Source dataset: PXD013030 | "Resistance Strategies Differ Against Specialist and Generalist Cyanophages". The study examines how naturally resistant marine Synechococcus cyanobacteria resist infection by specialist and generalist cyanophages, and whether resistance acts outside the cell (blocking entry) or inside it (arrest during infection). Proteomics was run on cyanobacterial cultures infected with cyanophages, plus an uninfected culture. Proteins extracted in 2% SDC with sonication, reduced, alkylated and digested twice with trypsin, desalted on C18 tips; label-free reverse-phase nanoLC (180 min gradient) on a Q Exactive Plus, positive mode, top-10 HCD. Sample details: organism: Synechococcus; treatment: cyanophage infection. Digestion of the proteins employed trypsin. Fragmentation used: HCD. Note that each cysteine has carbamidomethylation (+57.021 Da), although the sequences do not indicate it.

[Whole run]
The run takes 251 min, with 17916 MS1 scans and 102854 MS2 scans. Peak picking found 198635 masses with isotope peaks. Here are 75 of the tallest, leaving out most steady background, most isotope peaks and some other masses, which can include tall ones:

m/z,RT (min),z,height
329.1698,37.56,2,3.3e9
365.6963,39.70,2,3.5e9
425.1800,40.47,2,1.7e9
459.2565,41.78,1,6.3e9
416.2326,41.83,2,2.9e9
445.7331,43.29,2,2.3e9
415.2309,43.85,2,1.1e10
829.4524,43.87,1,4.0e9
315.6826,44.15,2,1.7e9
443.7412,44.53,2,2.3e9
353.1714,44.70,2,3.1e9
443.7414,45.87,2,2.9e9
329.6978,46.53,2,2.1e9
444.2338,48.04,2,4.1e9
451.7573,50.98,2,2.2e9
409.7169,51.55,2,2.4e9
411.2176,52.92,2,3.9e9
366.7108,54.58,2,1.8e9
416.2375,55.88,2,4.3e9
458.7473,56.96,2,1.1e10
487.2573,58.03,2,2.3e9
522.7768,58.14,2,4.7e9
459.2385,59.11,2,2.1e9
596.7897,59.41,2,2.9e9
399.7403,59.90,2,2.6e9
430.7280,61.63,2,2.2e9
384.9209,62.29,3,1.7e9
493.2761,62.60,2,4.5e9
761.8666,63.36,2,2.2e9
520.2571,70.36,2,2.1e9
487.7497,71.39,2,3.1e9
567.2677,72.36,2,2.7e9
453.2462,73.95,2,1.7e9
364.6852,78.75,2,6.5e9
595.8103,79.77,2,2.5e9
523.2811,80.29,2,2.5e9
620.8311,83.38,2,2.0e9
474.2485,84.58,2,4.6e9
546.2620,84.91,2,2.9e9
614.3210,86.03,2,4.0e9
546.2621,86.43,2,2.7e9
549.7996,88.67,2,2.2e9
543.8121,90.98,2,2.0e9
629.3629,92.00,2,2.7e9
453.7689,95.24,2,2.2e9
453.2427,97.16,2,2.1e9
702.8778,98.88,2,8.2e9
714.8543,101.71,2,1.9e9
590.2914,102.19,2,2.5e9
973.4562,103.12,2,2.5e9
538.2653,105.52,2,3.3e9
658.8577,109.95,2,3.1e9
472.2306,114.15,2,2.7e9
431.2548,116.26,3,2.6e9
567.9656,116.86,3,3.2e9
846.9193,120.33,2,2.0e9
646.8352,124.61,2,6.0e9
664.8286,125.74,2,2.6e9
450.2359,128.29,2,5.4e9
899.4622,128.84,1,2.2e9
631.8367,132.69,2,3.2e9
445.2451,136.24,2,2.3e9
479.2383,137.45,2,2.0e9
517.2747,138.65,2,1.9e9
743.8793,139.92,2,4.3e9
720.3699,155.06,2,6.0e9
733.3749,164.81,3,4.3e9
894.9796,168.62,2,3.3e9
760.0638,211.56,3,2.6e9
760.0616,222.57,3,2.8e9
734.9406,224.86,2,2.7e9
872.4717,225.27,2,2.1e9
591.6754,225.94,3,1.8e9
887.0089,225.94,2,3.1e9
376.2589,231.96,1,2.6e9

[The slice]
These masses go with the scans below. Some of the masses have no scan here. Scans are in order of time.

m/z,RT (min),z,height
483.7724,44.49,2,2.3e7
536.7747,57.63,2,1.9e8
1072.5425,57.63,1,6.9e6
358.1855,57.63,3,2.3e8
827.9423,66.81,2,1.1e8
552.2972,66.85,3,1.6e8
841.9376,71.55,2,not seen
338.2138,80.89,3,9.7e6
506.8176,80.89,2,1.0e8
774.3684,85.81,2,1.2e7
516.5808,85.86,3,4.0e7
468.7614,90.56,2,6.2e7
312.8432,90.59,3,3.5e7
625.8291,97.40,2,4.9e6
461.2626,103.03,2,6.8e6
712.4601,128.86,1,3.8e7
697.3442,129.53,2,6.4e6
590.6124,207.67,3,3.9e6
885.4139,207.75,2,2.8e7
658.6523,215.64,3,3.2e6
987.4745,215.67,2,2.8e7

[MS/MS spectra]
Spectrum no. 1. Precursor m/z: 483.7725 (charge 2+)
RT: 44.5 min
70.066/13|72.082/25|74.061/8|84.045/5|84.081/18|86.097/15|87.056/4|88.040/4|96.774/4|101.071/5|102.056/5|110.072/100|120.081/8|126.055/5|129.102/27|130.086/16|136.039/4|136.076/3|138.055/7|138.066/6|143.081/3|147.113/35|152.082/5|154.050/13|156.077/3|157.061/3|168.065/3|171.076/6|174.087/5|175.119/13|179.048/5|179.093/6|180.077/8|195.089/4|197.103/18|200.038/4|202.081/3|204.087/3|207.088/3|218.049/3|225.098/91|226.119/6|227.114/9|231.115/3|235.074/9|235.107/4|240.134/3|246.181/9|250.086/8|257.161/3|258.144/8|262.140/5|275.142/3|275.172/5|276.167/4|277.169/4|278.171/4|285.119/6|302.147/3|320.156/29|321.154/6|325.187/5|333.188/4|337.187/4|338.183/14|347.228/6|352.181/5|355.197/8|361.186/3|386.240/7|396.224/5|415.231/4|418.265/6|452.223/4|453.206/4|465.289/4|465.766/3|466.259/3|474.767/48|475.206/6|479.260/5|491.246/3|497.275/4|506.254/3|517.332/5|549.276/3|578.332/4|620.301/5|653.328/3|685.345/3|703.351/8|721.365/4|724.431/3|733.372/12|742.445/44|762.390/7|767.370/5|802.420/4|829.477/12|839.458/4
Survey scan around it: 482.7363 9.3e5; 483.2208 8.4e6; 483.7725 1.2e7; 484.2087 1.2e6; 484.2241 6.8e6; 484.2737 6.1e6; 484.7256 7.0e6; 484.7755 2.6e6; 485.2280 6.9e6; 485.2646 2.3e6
Peptide call: HSPQVASIK
Conf.: confident, 99%
Annotation: [(70.066, "imm. P"), (72.082, "imm. V"), (84.045, "imm. Q-NH3"), (84.081, "imm. K-NH3"), (86.097, "imm. L/I"), (101.071, "imm. Q"), (110.072, "imm. H"), (129.102, "y_1-H2O"), (130.086, "y_1-NH3"), (147.113, "y_1"), (197.103, "a_2"), (207.088, "b_2-H2O"), (225.098, "b_2"), (226.119, "int(PQ)"), (240.134, "int(VAS-H2O)"), (258.144, "int(VAS)"), (275.142, "b_5^2"), (302.147, "b_6-NH3^2"), (325.187, "int(PQV)"), (347.228, "y_3"), (396.224, "int(PQVA)"), (418.265, "y_4"), (474.767, "parent-H2O^2"), (517.332, "y_5"), (549.276, "b_5"), (724.431, "y_7-H2O"), (742.445, "y_7"), (802.420, "b_8-H2O"), (829.477, "y_8")]

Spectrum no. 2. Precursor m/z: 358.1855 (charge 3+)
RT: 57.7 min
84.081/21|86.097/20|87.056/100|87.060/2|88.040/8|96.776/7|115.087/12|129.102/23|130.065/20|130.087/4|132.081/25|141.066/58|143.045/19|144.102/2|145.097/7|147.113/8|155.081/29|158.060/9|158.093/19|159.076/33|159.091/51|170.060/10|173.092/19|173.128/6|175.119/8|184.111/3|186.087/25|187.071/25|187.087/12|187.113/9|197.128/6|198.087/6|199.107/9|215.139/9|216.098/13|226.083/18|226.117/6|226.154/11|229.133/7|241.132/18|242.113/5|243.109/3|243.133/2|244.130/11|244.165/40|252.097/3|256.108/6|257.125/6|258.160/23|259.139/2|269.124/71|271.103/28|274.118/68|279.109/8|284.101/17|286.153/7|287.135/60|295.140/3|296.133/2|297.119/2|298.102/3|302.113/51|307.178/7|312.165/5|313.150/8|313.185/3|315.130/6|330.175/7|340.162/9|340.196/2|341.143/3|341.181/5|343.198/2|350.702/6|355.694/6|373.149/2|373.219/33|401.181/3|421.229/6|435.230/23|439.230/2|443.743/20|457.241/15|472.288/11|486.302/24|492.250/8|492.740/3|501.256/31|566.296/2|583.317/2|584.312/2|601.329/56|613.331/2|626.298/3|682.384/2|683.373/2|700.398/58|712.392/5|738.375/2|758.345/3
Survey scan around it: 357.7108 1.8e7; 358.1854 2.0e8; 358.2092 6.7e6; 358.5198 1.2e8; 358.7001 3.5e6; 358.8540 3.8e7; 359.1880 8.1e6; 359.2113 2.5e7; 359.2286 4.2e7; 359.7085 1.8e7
Peptide call: ADWVDKNPK
Conf.: confident, 99%
Annotation: [(84.081, "imm. K-NH3"), (87.056, "imm. N"), (88.040, "imm. D"), (129.102, "y_1-H2O"), (130.087, "y_1-NH3"), (147.113, "y_1"), (159.076, "a_2"), (159.091, "imm. W"), (187.071, "b_2"), (226.154, "y_2-H2O"), (244.165, "y_2"), (340.196, "y_3-H2O"), (341.181, "y_3-NH3"), (343.198, "int(VDK)"), (350.702, "y_6^2"), (373.149, "b_3"), (401.181, "int(DWV)"), (435.230, "y_7-NH3^2"), (443.743, "y_7^2"), (457.241, "int(VDKN)"), (486.302, "y_4"), (492.250, "y_8-H2O^2"), (492.740, "y_8-NH3^2"), (501.256, "y_8^2"), (583.317, "y_5-H2O"), (601.329, "y_5"), (682.384, "y_6-H2O"), (683.373, "y_6-NH3"), (700.398, "y_6")]

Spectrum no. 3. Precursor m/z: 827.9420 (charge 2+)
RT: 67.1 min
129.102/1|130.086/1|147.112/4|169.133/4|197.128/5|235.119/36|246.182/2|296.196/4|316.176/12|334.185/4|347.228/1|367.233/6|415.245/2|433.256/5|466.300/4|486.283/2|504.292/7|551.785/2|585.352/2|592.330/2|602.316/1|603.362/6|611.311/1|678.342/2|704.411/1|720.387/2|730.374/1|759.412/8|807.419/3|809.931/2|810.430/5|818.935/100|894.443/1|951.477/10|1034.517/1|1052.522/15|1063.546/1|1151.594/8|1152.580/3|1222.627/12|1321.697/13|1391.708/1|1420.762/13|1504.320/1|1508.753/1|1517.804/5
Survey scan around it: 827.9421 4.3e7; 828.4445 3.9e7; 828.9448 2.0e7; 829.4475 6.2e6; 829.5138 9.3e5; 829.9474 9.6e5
Peptide call: HPVVAVTGSSGAGTSTVK
Conf.: confident, 99%
Annotation: [(129.102, "y_1-H2O"), (130.086, "y_1-NH3"), (147.112, "y_1"), (169.133, "int(PV-CO)"), (197.128, "int(PV)"), (235.119, "b_2"), (246.182, "y_2"), (296.196, "int(PVV)"), (316.176, "b_3-H2O"), (334.185, "b_3"), (347.228, "y_3"), (367.233, "int(PVVA)"), (415.245, "b_4-H2O"), (433.256, "b_4"), (466.300, "int(PVVAV)"), (486.283, "b_5-H2O"), (504.292, "b_5"), (551.785, "b_13-H2O^2"), (585.352, "b_6-H2O"), (592.330, "y_6"), (602.316, "b_14-H2O^2"), (603.362, "b_6"), (611.311, "b_14^2"), (704.411, "b_7"), (720.387, "y_8"), (759.412, "y_17^2"), (807.419, "y_9"), (818.935, "parent-H2O^2"), (894.443, "y_10"), (951.477, "y_11"), (1034.517, "y_12-H2O"), (1052.522, "y_12"), (1063.546, "b_12"), (1151.594, "y_13"), (1222.627, "y_14"), (1321.697, "y_15"), (1391.708, "b_16-H2O"), (1420.762, "y_16"), (1508.753, "b_17"), (1517.804, "y_17")]

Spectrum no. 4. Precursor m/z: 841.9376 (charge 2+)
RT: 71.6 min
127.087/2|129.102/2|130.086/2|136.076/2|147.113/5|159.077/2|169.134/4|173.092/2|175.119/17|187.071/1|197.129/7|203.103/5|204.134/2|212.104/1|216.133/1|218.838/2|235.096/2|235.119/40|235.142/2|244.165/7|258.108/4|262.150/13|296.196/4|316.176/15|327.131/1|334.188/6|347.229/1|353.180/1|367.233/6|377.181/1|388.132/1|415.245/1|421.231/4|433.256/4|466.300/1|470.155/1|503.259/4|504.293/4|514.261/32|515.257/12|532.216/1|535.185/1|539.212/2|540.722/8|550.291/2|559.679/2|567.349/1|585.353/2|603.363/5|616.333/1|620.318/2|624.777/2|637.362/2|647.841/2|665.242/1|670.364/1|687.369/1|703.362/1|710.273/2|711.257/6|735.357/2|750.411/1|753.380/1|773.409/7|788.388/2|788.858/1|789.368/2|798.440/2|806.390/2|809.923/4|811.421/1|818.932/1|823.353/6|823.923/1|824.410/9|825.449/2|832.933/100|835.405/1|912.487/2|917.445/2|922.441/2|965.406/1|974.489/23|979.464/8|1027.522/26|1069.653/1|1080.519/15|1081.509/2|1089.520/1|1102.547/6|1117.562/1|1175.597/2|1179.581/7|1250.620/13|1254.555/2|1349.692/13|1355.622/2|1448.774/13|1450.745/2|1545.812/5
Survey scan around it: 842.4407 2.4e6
Peptide call: HPVVAVTGSSGAGTS[Formyl]TVK
Conf.: tentative, 40%
Other contenders: HPVVAVTGSSGAGT[Formyl]STVK (doubtful, 35%); HPVVAVTGSS[Formyl]GAGTSTVK (doubtful, 10%)
Positional isomers that this scan does not fully resolve.
Annotation (best match): [(129.102, "y_1-H2O"), (130.086, "y_1-NH3"), (147.113, "y_1"), (159.077, "int(TG)"), (169.134, "int(PV-CO)"), (197.129, "int(PV)"), (235.119, "b_2"), (296.196, "int(PVV)"), (316.176, "b_3-H2O"), (334.188, "b_3"), (347.229, "y_3"), (367.233, "int(PVVA)"), (415.245, "b_4-H2O"), (433.256, "b_4"), (466.300, "int(PVVAV)"), (504.293, "b_5"), (567.349, "int(PVVAVT)"), (585.353, "b_6-H2O"), (603.363, "b_6"), (620.318, "y_6"), (773.409, "y_17^2"), (832.933, "parent-H2O^2"), (922.441, "y_10"), (979.464, "y_11"), (1080.519, "y_12"), (1179.581, "y_13"), (1250.620, "y_14"), (1349.692, "y_15"), (1545.812, "y_17")]

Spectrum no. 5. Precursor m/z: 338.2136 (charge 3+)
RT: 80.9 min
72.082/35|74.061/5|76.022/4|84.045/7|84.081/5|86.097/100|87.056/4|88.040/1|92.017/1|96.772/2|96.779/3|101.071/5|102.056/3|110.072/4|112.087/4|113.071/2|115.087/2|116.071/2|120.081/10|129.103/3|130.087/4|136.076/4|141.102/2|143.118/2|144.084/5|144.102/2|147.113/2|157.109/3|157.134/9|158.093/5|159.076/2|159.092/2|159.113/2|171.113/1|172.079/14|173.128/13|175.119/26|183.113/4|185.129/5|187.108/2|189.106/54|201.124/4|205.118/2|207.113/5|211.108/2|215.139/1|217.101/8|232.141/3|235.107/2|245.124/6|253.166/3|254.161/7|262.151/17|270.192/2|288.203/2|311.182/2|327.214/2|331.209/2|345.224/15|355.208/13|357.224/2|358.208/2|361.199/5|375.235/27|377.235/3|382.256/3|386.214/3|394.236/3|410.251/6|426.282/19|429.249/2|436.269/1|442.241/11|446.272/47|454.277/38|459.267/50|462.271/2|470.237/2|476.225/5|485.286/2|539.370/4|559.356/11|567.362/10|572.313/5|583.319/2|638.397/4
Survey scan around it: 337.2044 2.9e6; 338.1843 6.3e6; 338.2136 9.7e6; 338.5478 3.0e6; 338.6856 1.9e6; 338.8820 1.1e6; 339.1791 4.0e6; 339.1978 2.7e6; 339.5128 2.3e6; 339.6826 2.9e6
Peptide call: RPTVLALSR
Conf.: confident, 99%
Annotation: [(72.082, "imm. V"), (74.061, "imm. T"), (86.097, "imm. L/I"), (112.087, "imm. R-NH3"), (157.109, "y_1-H2O"), (157.134, "int(LA-CO)"), (158.093, "y_1-NH3"), (173.128, "int(TV-CO)"), (175.119, "y_1"), (183.113, "int(TV-H2O)"), (185.129, "int(LA)"), (201.124, "int(TV)"), (245.124, "y_2-NH3"), (254.161, "b_2"), (262.151, "y_2"), (327.214, "a_3"), (355.208, "b_3"), (357.224, "y_3-H2O"), (358.208, "y_3-NH3"), (375.235, "y_3"), (426.282, "a_4"), (429.249, "y_4-NH3"), (436.269, "b_4-H2O"), (446.272, "y_4"), (454.277, "b_4"), (539.370, "a_5"), (559.356, "y_5"), (567.362, "b_5"), (638.397, "b_6")]

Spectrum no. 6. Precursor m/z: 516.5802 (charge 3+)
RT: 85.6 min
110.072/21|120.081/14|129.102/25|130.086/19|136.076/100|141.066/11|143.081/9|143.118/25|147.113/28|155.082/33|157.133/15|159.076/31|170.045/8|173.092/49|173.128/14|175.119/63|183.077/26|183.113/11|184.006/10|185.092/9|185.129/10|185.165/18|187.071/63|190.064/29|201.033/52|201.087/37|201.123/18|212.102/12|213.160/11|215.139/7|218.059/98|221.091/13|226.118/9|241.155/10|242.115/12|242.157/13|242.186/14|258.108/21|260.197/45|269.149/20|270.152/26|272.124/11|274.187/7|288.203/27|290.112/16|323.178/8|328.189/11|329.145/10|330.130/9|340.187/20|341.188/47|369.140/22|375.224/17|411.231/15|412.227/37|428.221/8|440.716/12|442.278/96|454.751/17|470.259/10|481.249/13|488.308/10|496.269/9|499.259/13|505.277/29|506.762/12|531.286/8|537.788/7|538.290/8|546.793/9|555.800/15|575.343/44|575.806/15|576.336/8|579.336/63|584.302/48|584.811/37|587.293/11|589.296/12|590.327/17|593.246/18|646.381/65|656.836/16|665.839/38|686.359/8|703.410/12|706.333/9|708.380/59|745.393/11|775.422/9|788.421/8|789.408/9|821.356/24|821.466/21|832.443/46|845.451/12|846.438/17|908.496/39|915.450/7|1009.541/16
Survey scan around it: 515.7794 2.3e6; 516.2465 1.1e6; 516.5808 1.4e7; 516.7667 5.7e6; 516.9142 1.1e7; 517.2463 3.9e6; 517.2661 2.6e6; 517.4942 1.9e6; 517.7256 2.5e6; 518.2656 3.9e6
Peptide call: GCYGTTSLEHPAVR
Conf.: leaning, 65%
Other contenders: GCYGTTSIEHPAVR (doubtful, 35%)
Leucine and isoleucine cannot be told apart here.
Annotation (best match): [(110.072, "imm. H"), (136.076, "imm. Y"), (175.119, "y_1"), (190.064, "a_2"), (218.059, "b_2"), (274.187, "y_2"), (411.231, "y_7^2"), (442.278, "y_4"), (454.751, "y_8^2"), (496.269, "y_9-H2O^2"), (505.277, "y_9^2"), (546.793, "y_10-H2O^2"), (555.800, "y_10^2"), (579.336, "y_5"), (656.836, "y_12-H2O^2"), (665.839, "y_12^2"), (708.380, "y_6"), (821.466, "y_7"), (908.496, "y_8"), (1009.541, "y_9")]

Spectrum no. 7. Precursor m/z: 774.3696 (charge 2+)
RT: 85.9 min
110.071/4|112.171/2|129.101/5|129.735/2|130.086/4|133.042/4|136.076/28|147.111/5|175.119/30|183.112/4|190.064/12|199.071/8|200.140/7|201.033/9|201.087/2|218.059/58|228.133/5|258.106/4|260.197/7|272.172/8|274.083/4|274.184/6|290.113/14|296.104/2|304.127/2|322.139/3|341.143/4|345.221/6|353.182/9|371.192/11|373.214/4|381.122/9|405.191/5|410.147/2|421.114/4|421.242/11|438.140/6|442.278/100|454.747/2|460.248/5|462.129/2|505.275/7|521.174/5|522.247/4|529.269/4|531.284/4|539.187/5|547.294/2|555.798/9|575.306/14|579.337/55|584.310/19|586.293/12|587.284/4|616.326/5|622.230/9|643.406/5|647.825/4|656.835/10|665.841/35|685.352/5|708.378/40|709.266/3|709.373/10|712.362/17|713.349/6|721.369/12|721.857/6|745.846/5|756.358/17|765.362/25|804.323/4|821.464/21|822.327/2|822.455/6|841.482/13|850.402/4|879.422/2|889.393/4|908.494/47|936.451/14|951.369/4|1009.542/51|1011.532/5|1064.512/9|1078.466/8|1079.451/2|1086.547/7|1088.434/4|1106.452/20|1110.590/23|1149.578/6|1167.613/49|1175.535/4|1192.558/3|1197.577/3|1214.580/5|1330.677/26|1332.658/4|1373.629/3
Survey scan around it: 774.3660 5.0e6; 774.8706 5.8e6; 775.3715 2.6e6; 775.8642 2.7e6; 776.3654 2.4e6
Peptide call: GCYGTTSLEHPAVR
Conf.: leaning, 65%
Other contenders: GCYGTTSIEHPAVR (doubtful, 35%)
Leucine and isoleucine cannot be told apart here.
Annotation (best match): [(110.071, "imm. H"), (133.042, "imm. C(cam)"), (136.076, "imm. Y"), (175.119, "y_1"), (190.064, "a_2"), (218.059, "b_2"), (274.184, "y_2"), (304.127, "int(YGT-H2O)"), (322.139, "int(YGT)"), (345.221, "y_3"), (381.122, "b_3"), (410.147, "a_4"), (438.140, "b_4"), (442.278, "y_4"), (454.747, "y_8^2"), (505.275, "y_9^2"), (539.187, "b_5"), (555.798, "y_10^2"), (575.306, "y_11-H2O^2"), (579.337, "y_5"), (584.310, "y_11^2"), (622.230, "b_6-H2O"), (656.835, "y_12-H2O^2"), (665.841, "y_12^2"), (708.378, "y_6"), (709.266, "b_7-H2O"), (765.362, "parent-H2O^2"), (821.464, "y_7"), (908.494, "y_8"), (1009.542, "y_9"), (1078.466, "a_10"), (1106.452, "b_10"), (1110.590, "y_10"), (1167.613, "y_11"), (1330.677, "y_12")]

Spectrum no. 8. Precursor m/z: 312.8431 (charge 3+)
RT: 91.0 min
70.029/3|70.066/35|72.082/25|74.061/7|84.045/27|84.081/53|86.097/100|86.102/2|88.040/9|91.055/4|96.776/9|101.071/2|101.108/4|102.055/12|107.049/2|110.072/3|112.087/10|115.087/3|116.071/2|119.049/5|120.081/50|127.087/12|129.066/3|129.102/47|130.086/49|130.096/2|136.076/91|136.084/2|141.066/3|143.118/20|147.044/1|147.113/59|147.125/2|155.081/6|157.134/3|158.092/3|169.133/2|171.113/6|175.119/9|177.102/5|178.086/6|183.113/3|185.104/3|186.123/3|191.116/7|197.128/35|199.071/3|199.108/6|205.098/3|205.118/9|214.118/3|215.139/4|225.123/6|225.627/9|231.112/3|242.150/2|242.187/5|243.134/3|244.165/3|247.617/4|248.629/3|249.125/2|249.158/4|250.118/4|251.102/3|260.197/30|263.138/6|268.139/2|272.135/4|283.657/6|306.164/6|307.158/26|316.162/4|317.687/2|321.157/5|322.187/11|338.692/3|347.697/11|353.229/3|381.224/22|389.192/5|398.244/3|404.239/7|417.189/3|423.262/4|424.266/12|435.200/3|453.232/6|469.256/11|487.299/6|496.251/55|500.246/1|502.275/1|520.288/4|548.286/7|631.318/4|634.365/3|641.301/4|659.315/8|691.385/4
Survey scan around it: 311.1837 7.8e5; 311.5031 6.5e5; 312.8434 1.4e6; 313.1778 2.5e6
Peptide call: ELRDYLK
Conf.: confident, 98%
Annotation: [(74.061, "y_1^2"), (84.045, "imm. E-H2O"), (84.081, "imm. K-NH3"), (86.097, "imm. L/I"), (88.040, "imm. D"), (101.108, "imm. K"), (102.055, "a_1"), (112.087, "imm. R-NH3"), (129.102, "y_1-H2O"), (130.086, "y_1-NH3"), (136.076, "imm. Y"), (147.113, "y_1"), (191.116, "b_3-H2O^2"), (215.139, "a_2"), (225.123, "b_2-H2O"), (242.187, "y_2-H2O"), (243.134, "b_2"), (248.629, "b_4-H2O^2"), (260.197, "y_2"), (272.135, "int(RD)"), (338.692, "y_5-H2O^2"), (347.697, "y_5^2"), (381.224, "b_3-H2O"), (404.239, "y_6^2"), (423.262, "y_3"), (435.200, "int(RDY)"), (496.251, "b_4-H2O"), (548.286, "int(LRDY)"), (659.315, "b_5-H2O")]

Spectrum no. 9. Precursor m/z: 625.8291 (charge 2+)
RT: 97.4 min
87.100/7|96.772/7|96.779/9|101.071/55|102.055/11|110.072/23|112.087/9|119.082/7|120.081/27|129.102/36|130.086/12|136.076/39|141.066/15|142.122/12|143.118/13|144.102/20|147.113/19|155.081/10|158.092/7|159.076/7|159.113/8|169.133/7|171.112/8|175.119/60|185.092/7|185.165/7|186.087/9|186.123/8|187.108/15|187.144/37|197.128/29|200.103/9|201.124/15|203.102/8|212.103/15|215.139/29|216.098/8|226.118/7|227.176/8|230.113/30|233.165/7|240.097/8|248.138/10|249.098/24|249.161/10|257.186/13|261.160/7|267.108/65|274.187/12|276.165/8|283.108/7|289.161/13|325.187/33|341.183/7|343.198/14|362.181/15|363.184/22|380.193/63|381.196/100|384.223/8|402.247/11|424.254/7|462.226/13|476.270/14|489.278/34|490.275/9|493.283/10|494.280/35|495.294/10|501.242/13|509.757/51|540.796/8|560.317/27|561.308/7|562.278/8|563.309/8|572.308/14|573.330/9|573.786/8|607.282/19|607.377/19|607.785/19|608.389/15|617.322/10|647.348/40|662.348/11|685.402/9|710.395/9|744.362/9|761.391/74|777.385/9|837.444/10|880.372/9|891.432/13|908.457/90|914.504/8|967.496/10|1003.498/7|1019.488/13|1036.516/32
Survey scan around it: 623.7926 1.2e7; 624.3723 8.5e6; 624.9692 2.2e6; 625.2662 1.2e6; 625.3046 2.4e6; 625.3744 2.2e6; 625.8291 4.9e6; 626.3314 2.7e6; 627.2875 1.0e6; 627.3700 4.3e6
Peptide call: LTQFNSASLNR
Conf.: confident, 99%
Annotation: [(101.071, "imm. Q"), (112.087, "imm. R-NH3"), (120.081, "imm. F"), (141.066, "int(SA-H2O)"), (158.092, "y_1-NH3"), (159.076, "int(SA)"), (175.119, "y_1"), (187.144, "a_2"), (197.128, "b_2-H2O"), (201.124, "int(SL)"), (212.103, "int(TQ-H2O)"), (215.139, "b_2"), (230.113, "int(TQ)"), (289.161, "y_2"), (325.187, "b_3-H2O"), (343.198, "b_3"), (381.196, "y_7^2"), (402.247, "y_3"), (489.278, "y_4"), (509.757, "y_9-H2O^2"), (560.317, "y_5"), (647.348, "y_6"), (744.362, "b_7-H2O"), (761.391, "y_7"), (891.432, "y_8-NH3"), (908.457, "y_8"), (1019.488, "y_9-NH3"), (1036.516, "y_9")]

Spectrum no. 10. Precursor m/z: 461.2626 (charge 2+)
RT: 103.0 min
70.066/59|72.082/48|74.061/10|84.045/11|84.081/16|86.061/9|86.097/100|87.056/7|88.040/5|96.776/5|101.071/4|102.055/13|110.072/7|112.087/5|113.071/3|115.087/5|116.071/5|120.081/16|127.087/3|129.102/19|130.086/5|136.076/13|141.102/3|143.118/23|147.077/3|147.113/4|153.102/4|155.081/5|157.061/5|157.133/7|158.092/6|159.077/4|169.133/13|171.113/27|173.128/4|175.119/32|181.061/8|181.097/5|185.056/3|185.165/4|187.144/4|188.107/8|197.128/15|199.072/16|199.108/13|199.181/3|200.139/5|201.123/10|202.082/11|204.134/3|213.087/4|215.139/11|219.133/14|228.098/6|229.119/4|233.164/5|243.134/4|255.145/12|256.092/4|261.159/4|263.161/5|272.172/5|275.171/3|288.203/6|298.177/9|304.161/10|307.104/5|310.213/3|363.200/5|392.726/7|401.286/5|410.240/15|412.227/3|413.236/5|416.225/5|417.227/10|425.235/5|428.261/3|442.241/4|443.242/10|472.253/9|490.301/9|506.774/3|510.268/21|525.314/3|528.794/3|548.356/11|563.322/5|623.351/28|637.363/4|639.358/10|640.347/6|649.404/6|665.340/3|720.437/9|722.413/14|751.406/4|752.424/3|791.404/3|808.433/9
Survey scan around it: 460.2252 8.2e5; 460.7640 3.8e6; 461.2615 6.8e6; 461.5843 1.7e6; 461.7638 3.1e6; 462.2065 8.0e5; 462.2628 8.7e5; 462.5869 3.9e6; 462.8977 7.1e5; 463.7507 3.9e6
Peptide call: LGNFTTIR
Conf.: fairly confident, 90%
Annotation: [(74.061, "imm. T"), (86.097, "imm. L/I"), (87.056, "imm. N"), (112.087, "imm. R-NH3"), (120.081, "imm. F"), (143.118, "a_2"), (153.102, "b_2-H2O"), (158.092, "y_1-NH3"), (171.113, "b_2"), (175.119, "y_1"), (288.203, "y_2"), (490.301, "y_4"), (637.363, "y_5"), (751.406, "y_6"), (791.404, "y_7-NH3"), (808.433, "y_7")]

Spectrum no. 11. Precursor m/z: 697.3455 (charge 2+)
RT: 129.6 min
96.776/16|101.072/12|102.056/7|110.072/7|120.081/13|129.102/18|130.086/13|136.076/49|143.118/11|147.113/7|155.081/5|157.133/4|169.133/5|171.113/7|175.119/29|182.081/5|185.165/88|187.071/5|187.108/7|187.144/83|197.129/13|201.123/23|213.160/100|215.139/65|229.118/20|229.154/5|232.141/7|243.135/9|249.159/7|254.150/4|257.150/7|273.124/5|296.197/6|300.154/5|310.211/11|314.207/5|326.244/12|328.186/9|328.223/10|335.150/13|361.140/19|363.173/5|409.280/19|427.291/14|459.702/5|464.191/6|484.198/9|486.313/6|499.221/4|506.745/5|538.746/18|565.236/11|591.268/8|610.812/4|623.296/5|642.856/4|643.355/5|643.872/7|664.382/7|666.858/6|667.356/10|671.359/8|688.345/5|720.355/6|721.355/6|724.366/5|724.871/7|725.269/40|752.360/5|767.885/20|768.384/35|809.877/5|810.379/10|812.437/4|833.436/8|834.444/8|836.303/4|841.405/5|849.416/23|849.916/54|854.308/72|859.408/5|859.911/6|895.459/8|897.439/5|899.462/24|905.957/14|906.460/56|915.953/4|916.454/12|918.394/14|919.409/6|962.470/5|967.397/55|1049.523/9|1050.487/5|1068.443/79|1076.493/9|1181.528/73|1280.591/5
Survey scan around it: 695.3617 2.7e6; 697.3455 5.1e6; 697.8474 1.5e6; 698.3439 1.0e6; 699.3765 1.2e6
Peptide call: IVITLECTECR
Conf.: leaning, 65%
Other contenders: LVITLECTECR (doubtful, 35%)
Leucine and isoleucine cannot be told apart here.
Annotation (best match): [(102.056, "imm. E"), (175.119, "y_1"), (185.165, "a_2"), (213.160, "b_2"), (296.197, "int(VIT-H2O)"), (310.211, "int(ITL-H2O)"), (314.207, "int(VIT)"), (326.244, "b_3"), (328.223, "int(ITL)"), (335.150, "y_2"), (409.280, "b_4-H2O"), (427.291, "b_4"), (464.191, "y_3"), (484.198, "y_7^2"), (565.236, "y_4"), (591.268, "y_9^2"), (688.345, "parent-H2O^2"), (725.269, "y_5"), (836.303, "y_6-H2O"), (854.308, "y_6"), (967.397, "y_7"), (1068.443, "y_8"), (1181.528, "y_9"), (1280.591, "y_10")]

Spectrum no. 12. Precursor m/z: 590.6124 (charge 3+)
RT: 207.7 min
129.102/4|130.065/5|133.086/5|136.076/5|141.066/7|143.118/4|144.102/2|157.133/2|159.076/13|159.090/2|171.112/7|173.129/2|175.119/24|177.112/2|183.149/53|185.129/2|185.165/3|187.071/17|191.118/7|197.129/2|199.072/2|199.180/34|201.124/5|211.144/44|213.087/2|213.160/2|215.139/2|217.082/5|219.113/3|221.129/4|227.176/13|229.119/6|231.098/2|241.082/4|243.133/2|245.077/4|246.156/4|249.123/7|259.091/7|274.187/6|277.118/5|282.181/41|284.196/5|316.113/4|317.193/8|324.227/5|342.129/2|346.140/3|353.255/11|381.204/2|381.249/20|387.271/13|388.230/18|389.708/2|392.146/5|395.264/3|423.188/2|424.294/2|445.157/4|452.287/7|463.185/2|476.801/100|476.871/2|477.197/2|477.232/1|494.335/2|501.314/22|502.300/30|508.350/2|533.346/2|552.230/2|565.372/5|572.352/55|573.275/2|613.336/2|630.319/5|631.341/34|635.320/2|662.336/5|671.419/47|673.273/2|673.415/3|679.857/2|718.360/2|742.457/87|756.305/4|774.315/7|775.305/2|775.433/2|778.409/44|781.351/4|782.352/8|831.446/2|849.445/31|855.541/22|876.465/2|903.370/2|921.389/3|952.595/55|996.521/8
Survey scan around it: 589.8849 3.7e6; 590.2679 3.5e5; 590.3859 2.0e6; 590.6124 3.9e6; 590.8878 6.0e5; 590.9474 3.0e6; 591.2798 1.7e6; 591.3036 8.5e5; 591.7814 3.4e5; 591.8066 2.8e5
Peptide call: GEEELDTFAFEDLVR
Conf.: confident, 99%
Annotation: [(159.076, "a_2"), (175.119, "y_1"), (187.071, "b_2"), (274.187, "y_2"), (316.113, "b_3"), (387.271, "y_3"), (389.708, "y_6^2"), (392.146, "int(FED)"), (445.157, "b_4"), (463.185, "int(AFED)"), (477.232, "int(LDTF)"), (502.300, "y_4"), (613.336, "y_5-H2O"), (631.341, "y_5"), (673.273, "b_6"), (756.305, "b_7-H2O"), (774.315, "b_7"), (778.409, "y_6"), (849.445, "y_7"), (903.370, "b_8-H2O"), (921.389, "b_8"), (996.521, "y_8")]

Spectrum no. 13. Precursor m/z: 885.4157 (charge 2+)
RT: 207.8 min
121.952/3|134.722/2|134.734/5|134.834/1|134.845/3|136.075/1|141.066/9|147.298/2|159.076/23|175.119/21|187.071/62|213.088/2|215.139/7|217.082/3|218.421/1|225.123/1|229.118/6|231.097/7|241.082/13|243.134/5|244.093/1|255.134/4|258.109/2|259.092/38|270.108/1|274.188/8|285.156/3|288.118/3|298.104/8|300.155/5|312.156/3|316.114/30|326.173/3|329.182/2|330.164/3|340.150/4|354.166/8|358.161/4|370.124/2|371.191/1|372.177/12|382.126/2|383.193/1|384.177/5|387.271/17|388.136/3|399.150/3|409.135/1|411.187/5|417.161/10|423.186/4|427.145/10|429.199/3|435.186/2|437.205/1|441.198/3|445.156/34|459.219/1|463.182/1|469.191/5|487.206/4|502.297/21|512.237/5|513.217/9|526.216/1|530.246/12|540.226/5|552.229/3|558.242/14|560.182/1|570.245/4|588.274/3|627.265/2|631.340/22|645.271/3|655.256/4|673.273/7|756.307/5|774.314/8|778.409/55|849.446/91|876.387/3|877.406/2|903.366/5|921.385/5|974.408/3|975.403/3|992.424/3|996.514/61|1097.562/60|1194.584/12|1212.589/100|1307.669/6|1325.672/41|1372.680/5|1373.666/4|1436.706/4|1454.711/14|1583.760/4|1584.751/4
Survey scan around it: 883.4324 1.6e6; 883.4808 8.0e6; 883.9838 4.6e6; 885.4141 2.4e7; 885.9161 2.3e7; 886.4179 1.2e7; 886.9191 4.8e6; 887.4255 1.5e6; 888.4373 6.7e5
Same neutral mass as scan 12, at another charge and at about the same time. The peaks in common include scan 12's y_1, y_2, y_3, y_4, y_5, y_6, y_7 and y_8.
Peptide call: GEEELDTFAFEDLVR
Conf.: confident, 99%
Annotation: [(159.076, "a_2"), (175.119, "y_1"), (187.071, "b_2"), (215.139, "int(EL-CO)"), (217.082, "int(DT)"), (225.123, "int(EL-H2O)"), (229.118, "int(LD)"), (231.097, "int(EE-CO)"), (241.082, "int(EE-H2O)"), (243.134, "int(EL)"), (259.092, "int(EE)"), (274.188, "y_2"), (288.118, "a_3"), (298.104, "b_3-H2O"), (312.156, "int(LDT-H2O)"), (316.114, "b_3"), (330.164, "int(LDT)"), (340.150, "int(ELD-H2O)"), (354.166, "int(EEL-H2O)"), (358.161, "int(ELD)"), (370.124, "int(EEE-H2O)"), (372.177, "int(EEL)"), (387.271, "y_3"), (388.136, "int(EEE)"), (417.161, "a_4"), (427.145, "b_4-H2O"), (435.186, "int(DTFA)"), (445.156, "b_4"), (463.182, "int(AFED)"), (487.206, "int(EELD)"), (502.297, "y_4"), (530.246, "a_5"), (540.226, "b_5-H2O"), (558.242, "b_5"), (631.340, "y_5"), (645.271, "a_6"), (655.256, "b_6-H2O"), (673.273, "b_6"), (756.307, "b_7-H2O"), (774.314, "b_7"), (778.409, "y_6"), (849.446, "y_7"), (903.366, "b_8-H2O"), (921.385, "b_8"), (974.408, "b_9-H2O"), (975.403, "b_9-H2O iso1"), (992.424, "b_9"), (996.514, "y_8"), (1097.562, "y_9"), (1194.584, "y_10-H2O"), (1212.589, "y_10"), (1307.669, "y_11-H2O"), (1325.672, "y_11"), (1436.706, "y_12-H2O"), (1454.711, "y_12"), (1583.760, "y_13"), (1584.751, "y_13 iso1")]

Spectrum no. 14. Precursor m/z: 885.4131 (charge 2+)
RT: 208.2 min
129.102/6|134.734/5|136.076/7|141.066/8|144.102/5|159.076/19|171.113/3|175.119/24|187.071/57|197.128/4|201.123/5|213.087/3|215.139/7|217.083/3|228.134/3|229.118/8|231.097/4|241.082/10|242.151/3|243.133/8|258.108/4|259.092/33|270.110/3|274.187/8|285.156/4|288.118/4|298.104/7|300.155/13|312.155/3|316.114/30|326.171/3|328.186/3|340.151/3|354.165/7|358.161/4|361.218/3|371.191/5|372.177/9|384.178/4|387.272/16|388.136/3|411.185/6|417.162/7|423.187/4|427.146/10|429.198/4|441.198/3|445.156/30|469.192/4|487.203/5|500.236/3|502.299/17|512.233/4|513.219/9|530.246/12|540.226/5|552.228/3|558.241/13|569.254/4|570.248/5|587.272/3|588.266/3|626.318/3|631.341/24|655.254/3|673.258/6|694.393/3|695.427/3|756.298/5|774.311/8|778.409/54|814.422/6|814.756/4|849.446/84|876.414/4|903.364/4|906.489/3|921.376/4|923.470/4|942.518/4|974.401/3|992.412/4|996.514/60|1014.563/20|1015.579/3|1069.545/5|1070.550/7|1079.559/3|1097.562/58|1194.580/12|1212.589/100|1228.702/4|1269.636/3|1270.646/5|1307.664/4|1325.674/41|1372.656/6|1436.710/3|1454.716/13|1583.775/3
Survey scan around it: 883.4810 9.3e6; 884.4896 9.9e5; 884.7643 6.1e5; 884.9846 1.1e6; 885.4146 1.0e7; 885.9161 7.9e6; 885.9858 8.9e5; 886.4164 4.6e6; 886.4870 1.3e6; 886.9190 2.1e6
Same neutral mass as scan 12, in a different charge state and at about the same time. Recurring here: scan 12's y_1, y_2, y_3, y_4, y_5, y_6, y_7 and y_8.
Peptide call: GEEELDTFAFEDLVR
Conf.: confident, 99%
Annotation: [(159.076, "a_2"), (175.119, "y_1"), (187.071, "b_2"), (201.123, "int(LD-CO)"), (215.139, "int(EL-CO)"), (217.083, "int(DT)"), (229.118, "int(LD)"), (231.097, "int(EE-CO)"), (241.082, "int(EE-H2O)"), (243.133, "int(EL)"), (259.092, "int(EE)"), (274.187, "y_2"), (288.118, "a_3"), (298.104, "b_3-H2O"), (316.114, "b_3"), (328.186, "int(DLV)"), (340.151, "int(ELD-H2O)"), (354.165, "int(EEL-H2O)"), (358.161, "int(ELD)"), (372.177, "int(EEL)"), (387.272, "y_3"), (388.136, "int(EEE)"), (417.162, "a_4"), (427.146, "b_4-H2O"), (445.156, "b_4"), (487.203, "int(EELD)"), (502.299, "y_4"), (530.246, "a_5"), (540.226, "b_5-H2O"), (558.241, "b_5"), (631.341, "y_5"), (655.254, "b_6-H2O"), (756.298, "b_7-H2O"), (774.311, "b_7"), (778.409, "y_6"), (849.446, "y_7"), (876.414, "parent-H2O^2"), (921.376, "b_8"), (974.401, "b_9-H2O"), (992.412, "b_9"), (996.514, "y_8"), (1079.559, "y_9-H2O"), (1097.562, "y_9"), (1194.580, "y_10-H2O"), (1212.589, "y_10"), (1307.664, "y_11-H2O"), (1325.674, "y_11"), (1436.710, "y_12-H2O"), (1454.716, "y_12")]

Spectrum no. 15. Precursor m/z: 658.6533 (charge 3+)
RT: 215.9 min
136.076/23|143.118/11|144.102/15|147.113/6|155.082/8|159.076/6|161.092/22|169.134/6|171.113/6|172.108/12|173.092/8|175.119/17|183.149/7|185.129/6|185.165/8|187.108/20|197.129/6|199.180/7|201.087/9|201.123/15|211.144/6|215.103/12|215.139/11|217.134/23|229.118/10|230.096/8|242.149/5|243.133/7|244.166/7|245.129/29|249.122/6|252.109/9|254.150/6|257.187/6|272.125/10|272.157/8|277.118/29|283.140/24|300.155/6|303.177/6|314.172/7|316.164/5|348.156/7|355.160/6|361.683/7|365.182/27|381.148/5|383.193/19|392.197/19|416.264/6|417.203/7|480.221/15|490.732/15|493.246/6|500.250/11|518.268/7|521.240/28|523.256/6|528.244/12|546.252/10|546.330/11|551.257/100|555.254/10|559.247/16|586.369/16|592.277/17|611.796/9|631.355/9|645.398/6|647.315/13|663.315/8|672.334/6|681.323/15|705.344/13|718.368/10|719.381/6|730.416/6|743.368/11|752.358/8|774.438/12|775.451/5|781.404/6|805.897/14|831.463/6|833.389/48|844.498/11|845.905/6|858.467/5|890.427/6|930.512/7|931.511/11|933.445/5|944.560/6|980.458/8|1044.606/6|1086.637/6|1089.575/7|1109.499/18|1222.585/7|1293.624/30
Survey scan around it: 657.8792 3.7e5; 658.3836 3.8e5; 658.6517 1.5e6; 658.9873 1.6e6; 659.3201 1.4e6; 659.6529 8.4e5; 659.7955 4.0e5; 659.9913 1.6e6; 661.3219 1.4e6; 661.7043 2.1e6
Peptide call: HNEVAPGQFEIAPFFEAA
Conf.: confident, 99%
Annotation: [(161.092, "y_2"), (252.109, "b_2"), (272.125, "y_3-H2O"), (283.140, "int(PGQ)"), (300.155, "int(EVA)"), (314.172, "int(EIA)"), (316.164, "int(APF)"), (348.156, "int(FEA)"), (381.148, "b_3"), (392.197, "int(PFF)"), (417.203, "b_8^2"), (480.221, "b_4"), (490.732, "b_9^2"), (521.240, "int(PFFE)"), (546.252, "b_10-H2O^2"), (551.257, "b_5"), (555.254, "b_10^2"), (559.247, "int(PGQFE)"), (592.277, "int(PFFEA)"), (611.796, "b_11^2"), (647.315, "b_12^2"), (663.315, "y_6-H2O"), (672.334, "int(PGQFEI)"), (681.323, "y_6"), (752.358, "y_7"), (833.389, "b_8"), (980.458, "b_9"), (1109.499, "b_10"), (1222.585, "b_11"), (1293.624, "b_12")]

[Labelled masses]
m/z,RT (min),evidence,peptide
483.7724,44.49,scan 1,HSPQVASIK
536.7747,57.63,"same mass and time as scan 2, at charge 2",ADWVDKNPK
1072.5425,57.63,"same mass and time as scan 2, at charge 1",ADWVDKNPK
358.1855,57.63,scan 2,ADWVDKNPK
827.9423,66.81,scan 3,HPVVAVTGSSGAGTSTVK
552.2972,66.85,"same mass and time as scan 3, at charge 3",HPVVAVTGSSGAGTSTVK
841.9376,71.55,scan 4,HPVVAVTGSSGAGTS[Formyl]TVK (site uncertain)
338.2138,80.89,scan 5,RPTVLALSR
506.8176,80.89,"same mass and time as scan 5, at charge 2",RPTVLALSR
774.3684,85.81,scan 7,GCYGTTSLEHPAVR (I or L uncertain)
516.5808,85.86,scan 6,GCYGTTSLEHPAVR (I or L uncertain)
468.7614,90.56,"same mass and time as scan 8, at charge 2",ELRDYLK
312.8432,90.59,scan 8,ELRDYLK
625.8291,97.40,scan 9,LTQFNSASLNR
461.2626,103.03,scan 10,LGNFTTIR
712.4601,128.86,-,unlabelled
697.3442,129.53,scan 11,IVITLECTECR (I or L uncertain)
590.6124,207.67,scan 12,GEEELDTFAFEDLVR
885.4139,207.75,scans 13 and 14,GEEELDTFAFEDLVR
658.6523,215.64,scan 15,HNEVAPGQFEIAPFFEAA
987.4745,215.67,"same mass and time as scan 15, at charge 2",HNEVAPGQFEIAPFFEAA